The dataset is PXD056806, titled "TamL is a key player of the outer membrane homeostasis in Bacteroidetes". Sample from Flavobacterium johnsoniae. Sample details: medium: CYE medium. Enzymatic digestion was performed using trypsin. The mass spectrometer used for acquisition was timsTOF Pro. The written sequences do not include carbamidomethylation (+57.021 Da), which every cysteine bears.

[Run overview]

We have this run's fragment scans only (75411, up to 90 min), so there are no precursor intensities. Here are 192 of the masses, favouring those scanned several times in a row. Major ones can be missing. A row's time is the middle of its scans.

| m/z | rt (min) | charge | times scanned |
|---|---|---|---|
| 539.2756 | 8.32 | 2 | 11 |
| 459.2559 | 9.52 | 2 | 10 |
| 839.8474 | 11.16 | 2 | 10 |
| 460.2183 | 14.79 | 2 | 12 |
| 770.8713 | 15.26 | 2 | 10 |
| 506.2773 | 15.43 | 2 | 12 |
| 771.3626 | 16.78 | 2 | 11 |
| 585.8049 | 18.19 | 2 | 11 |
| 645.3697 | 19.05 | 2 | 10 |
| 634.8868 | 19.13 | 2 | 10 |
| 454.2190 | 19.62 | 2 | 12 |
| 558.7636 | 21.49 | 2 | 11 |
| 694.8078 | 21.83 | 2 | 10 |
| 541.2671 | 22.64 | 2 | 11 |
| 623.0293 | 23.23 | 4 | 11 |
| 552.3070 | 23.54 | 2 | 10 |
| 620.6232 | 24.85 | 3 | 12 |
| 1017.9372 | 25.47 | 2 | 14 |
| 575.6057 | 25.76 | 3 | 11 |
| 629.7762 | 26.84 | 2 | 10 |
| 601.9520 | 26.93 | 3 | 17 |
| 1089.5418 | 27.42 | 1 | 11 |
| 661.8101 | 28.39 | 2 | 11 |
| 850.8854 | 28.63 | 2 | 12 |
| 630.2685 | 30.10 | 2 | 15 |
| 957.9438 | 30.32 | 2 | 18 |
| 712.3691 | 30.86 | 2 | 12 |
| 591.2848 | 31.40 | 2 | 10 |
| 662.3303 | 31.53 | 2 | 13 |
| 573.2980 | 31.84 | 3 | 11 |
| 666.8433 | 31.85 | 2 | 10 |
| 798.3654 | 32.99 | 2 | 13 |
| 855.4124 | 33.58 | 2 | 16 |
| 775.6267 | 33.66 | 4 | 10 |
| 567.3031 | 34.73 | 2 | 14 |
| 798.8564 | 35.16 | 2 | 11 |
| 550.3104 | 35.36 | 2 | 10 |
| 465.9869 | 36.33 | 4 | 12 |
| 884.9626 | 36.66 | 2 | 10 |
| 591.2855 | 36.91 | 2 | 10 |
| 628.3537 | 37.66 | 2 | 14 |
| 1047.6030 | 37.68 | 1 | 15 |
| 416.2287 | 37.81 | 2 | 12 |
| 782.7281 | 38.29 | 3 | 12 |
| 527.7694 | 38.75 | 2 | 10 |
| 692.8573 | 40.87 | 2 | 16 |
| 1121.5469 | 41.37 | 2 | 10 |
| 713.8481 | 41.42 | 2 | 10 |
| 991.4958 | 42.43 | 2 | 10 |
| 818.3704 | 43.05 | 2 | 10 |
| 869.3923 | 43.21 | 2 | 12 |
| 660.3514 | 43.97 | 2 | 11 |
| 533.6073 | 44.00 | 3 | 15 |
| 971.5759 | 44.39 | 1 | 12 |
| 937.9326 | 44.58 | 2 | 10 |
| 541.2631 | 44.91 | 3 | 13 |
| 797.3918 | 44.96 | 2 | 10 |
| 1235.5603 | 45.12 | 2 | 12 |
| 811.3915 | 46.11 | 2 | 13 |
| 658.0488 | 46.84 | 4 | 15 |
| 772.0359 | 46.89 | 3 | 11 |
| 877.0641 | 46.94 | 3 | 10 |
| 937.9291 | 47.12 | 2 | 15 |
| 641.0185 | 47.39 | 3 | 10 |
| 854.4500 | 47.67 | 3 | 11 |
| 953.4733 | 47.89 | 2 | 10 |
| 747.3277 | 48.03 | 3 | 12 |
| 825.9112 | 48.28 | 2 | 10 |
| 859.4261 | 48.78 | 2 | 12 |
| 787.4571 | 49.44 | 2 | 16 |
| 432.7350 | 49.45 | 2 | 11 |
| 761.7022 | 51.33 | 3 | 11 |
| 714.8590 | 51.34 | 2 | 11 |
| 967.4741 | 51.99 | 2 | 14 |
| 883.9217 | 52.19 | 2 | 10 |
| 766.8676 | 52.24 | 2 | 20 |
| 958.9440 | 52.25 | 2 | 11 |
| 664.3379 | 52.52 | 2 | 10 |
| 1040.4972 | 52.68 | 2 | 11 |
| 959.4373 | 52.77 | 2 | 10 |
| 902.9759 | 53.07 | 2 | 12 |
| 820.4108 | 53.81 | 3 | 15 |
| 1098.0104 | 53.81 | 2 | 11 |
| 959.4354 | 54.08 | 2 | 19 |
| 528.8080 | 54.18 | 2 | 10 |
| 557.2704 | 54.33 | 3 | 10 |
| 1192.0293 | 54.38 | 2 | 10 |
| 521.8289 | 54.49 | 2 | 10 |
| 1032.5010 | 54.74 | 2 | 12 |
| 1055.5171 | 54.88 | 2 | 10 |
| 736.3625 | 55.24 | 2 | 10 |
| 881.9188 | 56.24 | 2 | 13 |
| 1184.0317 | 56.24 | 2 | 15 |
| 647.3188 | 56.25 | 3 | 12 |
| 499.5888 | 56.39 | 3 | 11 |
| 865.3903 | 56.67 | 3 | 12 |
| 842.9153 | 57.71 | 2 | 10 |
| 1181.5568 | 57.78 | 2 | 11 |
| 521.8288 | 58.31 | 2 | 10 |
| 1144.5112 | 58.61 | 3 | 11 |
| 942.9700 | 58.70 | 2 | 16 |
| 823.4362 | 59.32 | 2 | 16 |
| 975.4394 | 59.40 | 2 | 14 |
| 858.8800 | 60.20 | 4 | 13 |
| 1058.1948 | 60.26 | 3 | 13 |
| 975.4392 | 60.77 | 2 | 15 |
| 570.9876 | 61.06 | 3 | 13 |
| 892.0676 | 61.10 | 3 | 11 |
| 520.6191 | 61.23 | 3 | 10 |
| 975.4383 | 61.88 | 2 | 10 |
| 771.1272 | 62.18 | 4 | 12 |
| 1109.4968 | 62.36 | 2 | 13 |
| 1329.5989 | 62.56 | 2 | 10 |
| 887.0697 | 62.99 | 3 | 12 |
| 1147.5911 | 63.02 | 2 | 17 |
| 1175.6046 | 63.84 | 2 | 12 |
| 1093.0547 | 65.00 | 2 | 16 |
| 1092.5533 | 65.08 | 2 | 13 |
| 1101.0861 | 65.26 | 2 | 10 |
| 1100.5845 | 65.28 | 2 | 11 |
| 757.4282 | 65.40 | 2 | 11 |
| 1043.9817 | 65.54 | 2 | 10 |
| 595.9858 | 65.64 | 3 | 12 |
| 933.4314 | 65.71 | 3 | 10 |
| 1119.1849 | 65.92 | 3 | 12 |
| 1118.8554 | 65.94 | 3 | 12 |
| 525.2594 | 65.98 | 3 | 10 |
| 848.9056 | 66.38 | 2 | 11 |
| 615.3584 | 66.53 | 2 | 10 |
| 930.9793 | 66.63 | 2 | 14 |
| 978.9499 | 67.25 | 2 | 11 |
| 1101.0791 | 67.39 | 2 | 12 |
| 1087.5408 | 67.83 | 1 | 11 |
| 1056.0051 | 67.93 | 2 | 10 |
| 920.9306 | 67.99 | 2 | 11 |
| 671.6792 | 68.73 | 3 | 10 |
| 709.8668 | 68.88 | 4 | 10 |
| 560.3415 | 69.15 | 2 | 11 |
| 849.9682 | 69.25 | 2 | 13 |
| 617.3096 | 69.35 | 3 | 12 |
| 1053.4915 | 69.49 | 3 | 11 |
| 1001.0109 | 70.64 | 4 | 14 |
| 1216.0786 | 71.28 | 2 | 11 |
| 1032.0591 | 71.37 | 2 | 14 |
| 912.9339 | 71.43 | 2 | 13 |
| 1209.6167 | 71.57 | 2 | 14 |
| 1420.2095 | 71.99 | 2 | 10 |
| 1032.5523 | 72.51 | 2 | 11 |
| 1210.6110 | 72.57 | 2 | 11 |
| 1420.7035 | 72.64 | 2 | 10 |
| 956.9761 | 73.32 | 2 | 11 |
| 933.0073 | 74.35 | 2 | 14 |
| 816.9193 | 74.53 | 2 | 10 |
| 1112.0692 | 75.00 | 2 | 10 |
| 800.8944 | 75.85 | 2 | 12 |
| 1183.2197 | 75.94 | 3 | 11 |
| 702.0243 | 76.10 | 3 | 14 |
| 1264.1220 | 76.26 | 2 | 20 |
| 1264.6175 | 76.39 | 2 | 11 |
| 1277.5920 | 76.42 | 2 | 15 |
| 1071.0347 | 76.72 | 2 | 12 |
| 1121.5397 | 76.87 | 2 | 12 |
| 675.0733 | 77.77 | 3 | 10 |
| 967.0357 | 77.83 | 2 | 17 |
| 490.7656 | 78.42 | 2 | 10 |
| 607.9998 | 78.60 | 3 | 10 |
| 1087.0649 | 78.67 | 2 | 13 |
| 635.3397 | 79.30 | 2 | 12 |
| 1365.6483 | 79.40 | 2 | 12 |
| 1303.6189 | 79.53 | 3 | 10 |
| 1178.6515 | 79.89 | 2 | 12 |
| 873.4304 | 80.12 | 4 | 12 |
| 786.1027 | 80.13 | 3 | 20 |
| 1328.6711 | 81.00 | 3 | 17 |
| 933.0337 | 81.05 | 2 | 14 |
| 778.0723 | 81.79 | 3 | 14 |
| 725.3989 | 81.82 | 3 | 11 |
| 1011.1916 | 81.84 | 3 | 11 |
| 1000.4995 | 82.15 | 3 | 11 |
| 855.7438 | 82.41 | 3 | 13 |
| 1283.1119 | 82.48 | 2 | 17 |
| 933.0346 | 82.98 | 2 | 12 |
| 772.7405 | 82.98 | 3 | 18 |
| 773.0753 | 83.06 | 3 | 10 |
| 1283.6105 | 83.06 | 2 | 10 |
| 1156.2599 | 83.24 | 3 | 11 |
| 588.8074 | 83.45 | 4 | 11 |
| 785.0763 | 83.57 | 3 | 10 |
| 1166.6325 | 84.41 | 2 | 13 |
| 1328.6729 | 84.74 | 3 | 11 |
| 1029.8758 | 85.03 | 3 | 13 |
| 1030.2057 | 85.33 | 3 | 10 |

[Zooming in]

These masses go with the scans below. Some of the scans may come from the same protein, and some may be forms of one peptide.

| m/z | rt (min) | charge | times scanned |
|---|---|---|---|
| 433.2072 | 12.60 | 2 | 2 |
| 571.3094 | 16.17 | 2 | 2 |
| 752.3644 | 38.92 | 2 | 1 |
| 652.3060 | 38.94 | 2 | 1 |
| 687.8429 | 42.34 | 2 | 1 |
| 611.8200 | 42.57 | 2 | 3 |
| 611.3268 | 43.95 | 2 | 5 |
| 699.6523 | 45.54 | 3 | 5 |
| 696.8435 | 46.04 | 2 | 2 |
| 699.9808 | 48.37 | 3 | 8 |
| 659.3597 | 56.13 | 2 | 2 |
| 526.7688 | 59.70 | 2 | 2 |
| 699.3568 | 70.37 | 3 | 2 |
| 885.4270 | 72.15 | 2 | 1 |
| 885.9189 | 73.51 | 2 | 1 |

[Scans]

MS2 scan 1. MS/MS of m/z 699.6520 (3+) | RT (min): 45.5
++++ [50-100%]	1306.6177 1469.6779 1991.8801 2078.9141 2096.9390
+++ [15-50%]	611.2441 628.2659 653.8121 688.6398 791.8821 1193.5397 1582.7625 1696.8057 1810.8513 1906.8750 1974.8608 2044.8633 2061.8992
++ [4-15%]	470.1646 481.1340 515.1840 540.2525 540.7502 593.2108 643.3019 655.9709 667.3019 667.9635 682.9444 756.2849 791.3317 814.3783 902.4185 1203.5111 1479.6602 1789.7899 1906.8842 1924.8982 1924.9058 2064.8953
Peaks accounted for: y5 (667.3019), y6 +F (814.3783), y8++ +HQ (540.2525), y9 +N (1193.5397), y10 +I (1306.6177), y10++ (653.8121), y11 +Y (1469.6779), y12 +L (1582.7625), y12++ (791.8821), y13 +N (1696.8057), y14 +N (1810.8513), y15 +N (1924.8982), b5 (515.1840), b6 +L (628.2659), b7 +Y (791.3317), y15-H2O (1906.8842), b6-NH3 (611.2441), precursor (2096.9390), y8++ isotope (540.7502)
Shortlist:
1. DGNNNLYINHQFNYENK, 0.99
Protein: Porin (Fjoh_1926, A5FIK3)

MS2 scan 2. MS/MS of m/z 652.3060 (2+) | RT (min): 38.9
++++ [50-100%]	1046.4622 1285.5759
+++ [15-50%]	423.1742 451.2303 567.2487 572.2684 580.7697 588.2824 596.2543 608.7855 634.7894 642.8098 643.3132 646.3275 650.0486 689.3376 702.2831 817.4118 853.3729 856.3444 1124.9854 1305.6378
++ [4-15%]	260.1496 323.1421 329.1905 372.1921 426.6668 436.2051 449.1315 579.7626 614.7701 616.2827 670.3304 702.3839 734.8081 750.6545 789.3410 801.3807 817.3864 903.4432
Peaks accounted for: y3 +FER (451.2303), y4 +H (588.2824), y5 +T (689.3376), y6 +Q (817.3864), y8 +ND (1046.4622), y10++ +GI (608.7855), b4 (372.1921), b8 (853.3729)
Shortlist:
1. SGINDQTHFER, 0.99
Protein: Porin (Fjoh_1926, A5FIK3)

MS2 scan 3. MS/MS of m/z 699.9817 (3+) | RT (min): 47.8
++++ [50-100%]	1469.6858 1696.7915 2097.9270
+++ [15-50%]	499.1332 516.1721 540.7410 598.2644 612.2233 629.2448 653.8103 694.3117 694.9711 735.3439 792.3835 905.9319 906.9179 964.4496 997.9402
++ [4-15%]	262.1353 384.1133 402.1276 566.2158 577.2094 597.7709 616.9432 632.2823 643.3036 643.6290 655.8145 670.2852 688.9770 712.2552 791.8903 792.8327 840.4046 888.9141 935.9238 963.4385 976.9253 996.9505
Against scan 1, the neutral mass is about 0.99 Da heavier. Recurring here: scan 1's y10++, y11, y12++ and y13. Moved by the same mass: scan 1's b5 to 516.1721, b6 to 629.2448.
Peaks accounted for: y10++ (653.8103), y11 +Y (1469.6858), y11++ (735.3439), y12++ +L (791.8903), y13 +N (1696.7915), y14++ +N (905.9319), y15++ +N[Deamidated] (963.4385), b4 (402.1276), b5 +N (516.1721), b6 +L (629.2448), y13-NH3++ (840.4046), b4-H2O (384.1133), b5-NH3 (499.1332), b6-NH3 (612.2233), precursor-NH3+++ (694.3117), precursor (2097.9270)
Shortlist:
1. DGN[Deamidated]NNLYINHQFNYENK, 0.85
2. something else, 0.15
Protein: Porin (Fjoh_1926, A5FIK3)

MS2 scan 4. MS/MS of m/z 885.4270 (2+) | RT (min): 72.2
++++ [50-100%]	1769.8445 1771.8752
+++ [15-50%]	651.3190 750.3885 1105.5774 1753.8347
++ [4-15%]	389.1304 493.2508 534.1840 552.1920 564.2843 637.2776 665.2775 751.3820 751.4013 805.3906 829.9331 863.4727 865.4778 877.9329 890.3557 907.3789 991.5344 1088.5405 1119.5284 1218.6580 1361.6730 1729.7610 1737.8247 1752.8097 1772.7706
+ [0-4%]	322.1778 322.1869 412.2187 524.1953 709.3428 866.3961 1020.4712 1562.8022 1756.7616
Peaks accounted for: y2 +FR (322.1869), y4 +GN (493.2508), y5 +A (564.2843), y6 +S (651.3190), y7 +V (750.3885), y8 +L (863.4727), y9 +Q (991.5344), y10 +N (1105.5774), y11 +I (1218.6580), b4 (389.1304), b5 +Y (552.1920), b6 +I (665.2775), b8 +NQ (907.3789), b9 +L (1020.4712), b10 +V (1119.5284), y10-NH3 (1088.5405), b5-H2O (534.1840), b8-NH3 (890.3557), a5 (524.1953), a6 (637.2776), precursor (1769.8445)
Shortlist:
1. SEGDYINQLVSAGNFR, 0.99
Protein: Porin (Fjoh_1926, A5FIK3)

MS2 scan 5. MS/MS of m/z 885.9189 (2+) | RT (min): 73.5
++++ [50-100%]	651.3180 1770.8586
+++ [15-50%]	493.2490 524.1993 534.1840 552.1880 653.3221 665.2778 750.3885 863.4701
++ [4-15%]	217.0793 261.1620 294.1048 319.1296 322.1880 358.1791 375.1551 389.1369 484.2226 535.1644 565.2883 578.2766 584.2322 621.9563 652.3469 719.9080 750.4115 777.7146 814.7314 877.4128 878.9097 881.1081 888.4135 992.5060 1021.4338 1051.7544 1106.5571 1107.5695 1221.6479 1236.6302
Relative to scan 4, this peptide measures about 0.98 Da heavier. Recurring here: that scan's b4, b5, b6, y2, y4, y6, y7 and y8. Shifted by that mass: scan 4's b9 to 1021.4338, y9 to 992.5060, y10 to 1106.5571.
Peaks accounted for: y2 +FR (322.1880), y4 +GN (493.2490), y6 +SA (651.3180), y7 +V (750.3885), y8 +L (863.4701), y9 +Q[Deamidated] (992.5060), y10 +N (1106.5571), b2 +SE (217.0793), b4 +GD (389.1369), b5 +Y (552.1880), b6 +I (665.2778), b9 +NQ[Deamidated]L (1021.4338), b5-H2O (534.1840), a5 (524.1993), precursor-NH3++ (877.4128)
Shortlist:
1. SEGDYINQ[Deamidated]LVSAGNFR, 0.98
Protein: Porin (Fjoh_1926, A5FIK3)

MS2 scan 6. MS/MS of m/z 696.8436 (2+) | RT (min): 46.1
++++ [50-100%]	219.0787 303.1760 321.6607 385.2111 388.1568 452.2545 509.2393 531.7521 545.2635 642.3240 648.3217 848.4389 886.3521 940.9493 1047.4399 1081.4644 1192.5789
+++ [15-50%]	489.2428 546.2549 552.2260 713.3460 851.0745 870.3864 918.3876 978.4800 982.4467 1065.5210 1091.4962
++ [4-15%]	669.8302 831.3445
Peaks accounted for: y6 (648.3217), y8 +SL (848.4389), y9++ +Q[Deamidated] (489.2428), y10++ +N (546.2549), y11 +T (1192.5789), b5 (545.2635)
Shortlist:
1. SITNQ[Deamidated]SLSDLDAK, 0.45
2. SITN[Deamidated]QSLSDLDAK, 0.15
3. something else, 0.40
The fragments leave the site open.
Protein: Porin (Fjoh_1926, A5FIK3), if the peptide is right

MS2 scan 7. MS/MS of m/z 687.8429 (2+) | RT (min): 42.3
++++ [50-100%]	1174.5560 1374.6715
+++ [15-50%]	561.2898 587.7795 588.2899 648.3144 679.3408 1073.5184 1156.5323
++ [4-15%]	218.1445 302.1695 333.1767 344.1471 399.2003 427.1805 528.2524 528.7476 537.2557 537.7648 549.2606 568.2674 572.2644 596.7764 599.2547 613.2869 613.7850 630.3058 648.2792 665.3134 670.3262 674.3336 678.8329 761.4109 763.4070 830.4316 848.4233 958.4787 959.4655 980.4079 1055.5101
Peaks accounted for: y3 +DAK (333.1767), y5 +DL (561.2898), y6 +S (648.3144), y7 +L (761.4109), y8 +S (848.4233), y10 +N[Ammonia-loss]Q (1073.5184), y10++ (537.2557), y11 +T (1174.5560), y11++ (587.7795), b3 +SIT (302.1695), y6-H2O (630.3058), y8-H2O (830.4316), y9-H2O (958.4787), y9-NH3 (959.4655), y10-H2O (1055.5101), y10-H2O++ (528.2524), y10-NH3++ (528.7476), y11-H2O (1156.5323), precursor-H2O++ (678.8329), precursor-NH3++ (679.3408), precursor (1374.6715)
Shortlist:
1. SITN[Ammonia-loss]QSLSDLDAK, 0.70
2. something else, 0.30
Protein: Porin (Fjoh_1926, A5FIK3), if the peptide is right

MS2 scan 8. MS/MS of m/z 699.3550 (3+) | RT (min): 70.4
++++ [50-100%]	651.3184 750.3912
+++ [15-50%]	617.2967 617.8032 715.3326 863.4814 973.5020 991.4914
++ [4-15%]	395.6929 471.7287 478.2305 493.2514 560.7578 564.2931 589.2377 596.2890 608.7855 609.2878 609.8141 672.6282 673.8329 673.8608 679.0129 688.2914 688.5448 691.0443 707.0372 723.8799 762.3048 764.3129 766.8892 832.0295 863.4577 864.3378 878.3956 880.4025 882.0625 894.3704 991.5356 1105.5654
Relative to scan 4, this peptide measures about 326.20 Da heavier. Recurring here: scan 4's y4, y5, y6, y7, y8, y9 and y10. Shifted by that mass: scan 4's b4 to 715.3326 (b7 here), b5 to 878.3956 (b8 here), b6 to 991.4914 (b9 here).
Peaks accounted for: y4 (493.2514), y5 +A (564.2931), y6 +S (651.3184), y7 +V (750.3912), y8 +L (863.4814), y9 +Q (991.5356), y10 +N (1105.5654), b7 (715.3326), b8 +Y (878.3956), b9 +I (991.4914), b11++ +NQ (617.2967), b12++ +L (673.8329), b14++ +VS (766.8892), y9-H2O (973.5020), b11-NH3++ (608.7855), b11++ isotope (617.8032)
Shortlist:
1. GLRSEGDYINQLVSAGNFR, 0.99
Protein: Porin (Fjoh_1926, A5FIK3)

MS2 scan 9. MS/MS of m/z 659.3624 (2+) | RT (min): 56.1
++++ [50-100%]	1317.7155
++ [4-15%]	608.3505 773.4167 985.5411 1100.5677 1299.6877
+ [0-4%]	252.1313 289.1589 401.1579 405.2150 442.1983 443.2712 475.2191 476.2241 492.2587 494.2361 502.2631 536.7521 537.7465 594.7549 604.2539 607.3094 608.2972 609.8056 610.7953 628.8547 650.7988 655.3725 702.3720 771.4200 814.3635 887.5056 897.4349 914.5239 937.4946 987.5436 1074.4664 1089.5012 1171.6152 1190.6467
Peaks accounted for: y8 (937.4946), b5 (608.3505), b6 +Y (771.4200), b8 +LT (985.5411), b9 +D (1100.5677), b10 +A (1171.6152), b4-NH3 (492.2587), precursor (1317.7155)
Shortlist:
1. [Gln->pyro-Glu]-QRLQVYLTDAK, 0.99
Protein: Porin (Fjoh_1926, A5FIK3)

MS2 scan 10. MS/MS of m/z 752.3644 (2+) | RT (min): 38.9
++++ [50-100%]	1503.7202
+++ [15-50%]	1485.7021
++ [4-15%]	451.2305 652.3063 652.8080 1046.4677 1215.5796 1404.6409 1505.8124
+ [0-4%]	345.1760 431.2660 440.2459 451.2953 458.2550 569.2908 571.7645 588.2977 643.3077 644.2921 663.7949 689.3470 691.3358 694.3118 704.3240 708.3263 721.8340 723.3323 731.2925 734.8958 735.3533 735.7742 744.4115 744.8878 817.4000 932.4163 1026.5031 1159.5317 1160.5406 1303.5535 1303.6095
Relative to scan 2, the neutral mass is about 200.12 Da heavier. The peaks in common include that scan's y3, y5, y6 and y8.
Peaks accounted for: y3 +FER (451.2305), y4 +H (588.2977), y5 +T (689.3470), y6 +Q (817.4000), y7 +D (932.4163), y8 +N (1046.4677), y9 +I (1159.5317), y11 +SG (1303.6095), y11++ (652.3063), y12 +T (1404.6409), b4 (345.1760), b5 +I (458.2550), y9-NH3++ (571.7645), y11-H2O++ (643.3077), y12-NH3++ (694.3118), b5-H2O (440.2459), precursor (1503.7202)
Shortlist:
1. VTSGINDQTHFER, 0.99
Protein: Porin (Fjoh_1926, A5FIK3)

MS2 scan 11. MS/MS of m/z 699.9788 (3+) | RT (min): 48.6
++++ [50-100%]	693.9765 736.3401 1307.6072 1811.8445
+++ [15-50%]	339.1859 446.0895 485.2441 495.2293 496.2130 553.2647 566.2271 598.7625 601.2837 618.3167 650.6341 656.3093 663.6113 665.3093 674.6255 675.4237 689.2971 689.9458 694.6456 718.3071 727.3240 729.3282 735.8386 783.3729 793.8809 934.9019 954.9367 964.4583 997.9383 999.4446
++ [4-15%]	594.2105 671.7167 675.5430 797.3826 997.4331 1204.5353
Peaks accounted for: y4 (553.2647), y10 (1307.6072), y11++ +Y (735.8386), y14 +NNL (1811.8445), y11-NH3++ (727.3240), y12-H2O++ (783.3729), y15-NH3++ (954.9367), precursor-H2O+++ (693.9765), y11++ isotope (736.3401)
Shortlist:
1. DGNNNLYIN[Deamidated]HQFNYENK, 0.20
2. DGNNNLYINHQFN[Deamidated]YENK, 0.20
3. DGNNNLYINHQ[Deamidated]FNYENK, 0.10
4. something else, 0.50
The fragments leave the site open.
Protein: Porin (Fjoh_1926, A5FIK3), if the peptide is right

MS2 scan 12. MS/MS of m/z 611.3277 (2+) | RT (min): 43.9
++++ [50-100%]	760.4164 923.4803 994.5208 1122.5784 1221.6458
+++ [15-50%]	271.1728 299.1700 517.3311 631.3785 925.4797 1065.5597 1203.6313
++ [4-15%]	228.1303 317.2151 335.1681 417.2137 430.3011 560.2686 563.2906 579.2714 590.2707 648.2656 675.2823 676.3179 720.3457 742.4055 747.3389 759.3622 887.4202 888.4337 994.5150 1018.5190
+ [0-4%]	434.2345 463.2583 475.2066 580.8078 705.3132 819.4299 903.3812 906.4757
Peaks accounted for: y3 +LGK (317.2151), y4 +L (430.3011), y5 +S (517.3311), y6 +N (631.3785), y7 +E (760.4164), y8 +Y (923.4803), y9 +A (994.5208), y10 +A (1065.5597), y11 +G (1122.5784), b3 +VGA (228.1303), b4 +A (299.1700), b7 +YEN (705.3132), b10 +SLL (1018.5190), y7-H2O (742.4055), b9-H2O (887.4202), precursor (1221.6458)
Shortlist:
1. VGAAYENSLLGK, 0.99
Protein: Porin (Fjoh_1926, A5FIK3)

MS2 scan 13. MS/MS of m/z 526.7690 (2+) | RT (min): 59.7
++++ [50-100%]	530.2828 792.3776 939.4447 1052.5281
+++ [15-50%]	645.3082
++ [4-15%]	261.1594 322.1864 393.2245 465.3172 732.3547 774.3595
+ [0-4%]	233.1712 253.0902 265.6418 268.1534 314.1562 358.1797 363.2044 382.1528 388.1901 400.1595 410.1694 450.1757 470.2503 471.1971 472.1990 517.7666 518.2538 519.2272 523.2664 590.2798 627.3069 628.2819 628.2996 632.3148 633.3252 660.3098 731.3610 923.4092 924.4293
Peaks accounted for: y2 +FR (322.1864), y3 +A (393.2245), y4 +H (530.2828), y4++ (265.6418), y5 +D (645.3082), y6 +F (792.3776), y7 +F (939.4447), b2 +LF (261.1594), b5 +FDH (660.3098), y5-NH3 (628.2819), y5-H2O++ (314.1562), y6-H2O (774.3595), a5 (632.3148), precursor-H2O++ (517.7666), precursor-NH3++ (518.2538), precursor (1052.5281), int DH (253.0902), int FDH (400.1595), int FFD (410.1694), int FDHA (471.1971)
Shortlist:
1. LFFDHAFR, 0.99
Protein: Porin (Fjoh_1926, A5FIK3)

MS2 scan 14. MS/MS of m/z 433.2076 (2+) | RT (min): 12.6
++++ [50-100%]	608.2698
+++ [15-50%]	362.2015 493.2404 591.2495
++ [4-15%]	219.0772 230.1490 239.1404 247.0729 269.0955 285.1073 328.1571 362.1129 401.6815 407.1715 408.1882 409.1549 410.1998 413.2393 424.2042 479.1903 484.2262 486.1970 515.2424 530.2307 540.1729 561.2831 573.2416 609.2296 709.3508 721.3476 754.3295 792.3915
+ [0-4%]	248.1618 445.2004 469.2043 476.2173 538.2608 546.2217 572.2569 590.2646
Peaks accounted for: y2 +TK (248.1618), y3 +N (362.2015), y4 +M (493.2404), y5 +D (608.2698), y6 +L (721.3476), y4-NH3 (476.2173), y5-H2O (590.2646), y5-NH3 (591.2495), b5-H2O (486.1970), a3 (230.1490), precursor-H2O++ (424.2042), int DM-CO (219.0772), int DM (247.0729)
Shortlist:
1. GSLDMNTK, 0.99
Protein: Porin (Fjoh_1926, A5FIK3)

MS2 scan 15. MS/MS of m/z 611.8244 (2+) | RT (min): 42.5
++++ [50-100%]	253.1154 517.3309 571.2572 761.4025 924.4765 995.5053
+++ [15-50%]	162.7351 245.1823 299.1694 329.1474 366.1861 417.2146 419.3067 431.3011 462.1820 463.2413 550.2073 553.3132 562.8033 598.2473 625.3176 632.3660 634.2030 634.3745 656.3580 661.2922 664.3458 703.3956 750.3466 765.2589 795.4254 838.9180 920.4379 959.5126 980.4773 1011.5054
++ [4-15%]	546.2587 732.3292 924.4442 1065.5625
Compared with scan 12, this peptide measures about 0.99 Da heavier. The peaks in common include that scan's b4 and y5. Shifted by that mass: scan 12's y6 to 632.3660, y7 to 761.4025, y8 to 924.4765, y9 to 995.5053.
Peaks accounted for: y5 (517.3309), y6 +N[Deamidated] (632.3660), y7 +E (761.4025), y8 +Y (924.4765), y9 +A (995.5053), b4 (299.1694)
Shortlist:
1. VGAAYEN[Deamidated]SLLGK, 0.65
2. something else, 0.35
Protein: Porin (Fjoh_1926, A5FIK3), if the peptide is right

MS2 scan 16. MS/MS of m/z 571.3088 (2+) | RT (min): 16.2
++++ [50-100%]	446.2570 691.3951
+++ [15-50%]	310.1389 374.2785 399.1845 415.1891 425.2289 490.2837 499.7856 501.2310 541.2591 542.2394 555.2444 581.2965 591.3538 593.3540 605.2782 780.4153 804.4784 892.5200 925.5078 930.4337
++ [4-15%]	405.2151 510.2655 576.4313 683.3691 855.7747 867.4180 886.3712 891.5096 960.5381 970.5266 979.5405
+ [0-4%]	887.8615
Peaks accounted for: y3 +VKK (374.2785), y6 +TDT (691.3951), y7 +I (804.4784), y8 +S (891.5096), y8++ (446.2570), b8 (867.4180), y9-H2O (960.5381), a3 (310.1389)
Shortlist:
1. YSSITDTVKK, 0.99
Protein: Porin (Fjoh_1926, A5FIK3)

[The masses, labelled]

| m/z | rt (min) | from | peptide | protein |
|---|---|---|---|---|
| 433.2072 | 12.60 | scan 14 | GSLDMNTK | Porin (A5FIK3) |
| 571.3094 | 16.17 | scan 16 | YSSITDTVKK | Porin (A5FIK3) |
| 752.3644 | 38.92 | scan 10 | VTSGINDQTHFER | Porin (A5FIK3) |
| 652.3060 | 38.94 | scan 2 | SGINDQTHFER | Porin (A5FIK3) |
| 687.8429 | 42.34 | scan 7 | SITN[Ammonia-loss]QSLSDLDAK (uncertain) | Porin (A5FIK3), if the peptide is right |
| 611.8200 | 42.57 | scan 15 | VGAAYEN[Deamidated]SLLGK (uncertain) | Porin (A5FIK3), if the peptide is right |
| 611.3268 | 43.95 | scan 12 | VGAAYENSLLGK | Porin (A5FIK3) |
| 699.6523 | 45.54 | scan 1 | DGNNNLYINHQFNYENK | Porin (A5FIK3) |
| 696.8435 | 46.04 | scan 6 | SITNQ[Deamidated]SLSDLDAK (only a guess) | Porin (A5FIK3), if the peptide is right |
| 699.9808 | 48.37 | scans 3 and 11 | DGN[Deamidated]NNLYINHQFNYENK | Porin (A5FIK3) |
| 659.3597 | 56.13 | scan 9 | [Gln->pyro-Glu]-QRLQVYLTDAK | Porin (A5FIK3) |
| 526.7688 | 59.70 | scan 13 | LFFDHAFR | Porin (A5FIK3) |
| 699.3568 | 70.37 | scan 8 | GLRSEGDYINQLVSAGNFR | Porin (A5FIK3) |
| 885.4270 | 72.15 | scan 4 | SEGDYINQLVSAGNFR | Porin (A5FIK3) |
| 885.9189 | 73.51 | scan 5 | SEGDYINQ[Deamidated]LVSAGNFR | Porin (A5FIK3) |

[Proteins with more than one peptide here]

- Scans 1, 2, 3, 4, 5, 8, 9, 10, 12, 13, 14 and 16: 10 peptides of Porin (Fjoh_1926, A5FIK3). These scans cover residues 26-43, 173-191, 239-249, 257-264, 269-285, 313-325 and 330-341 of its 657 residues. Scans 6, 7, 11 and 15 may belong here too.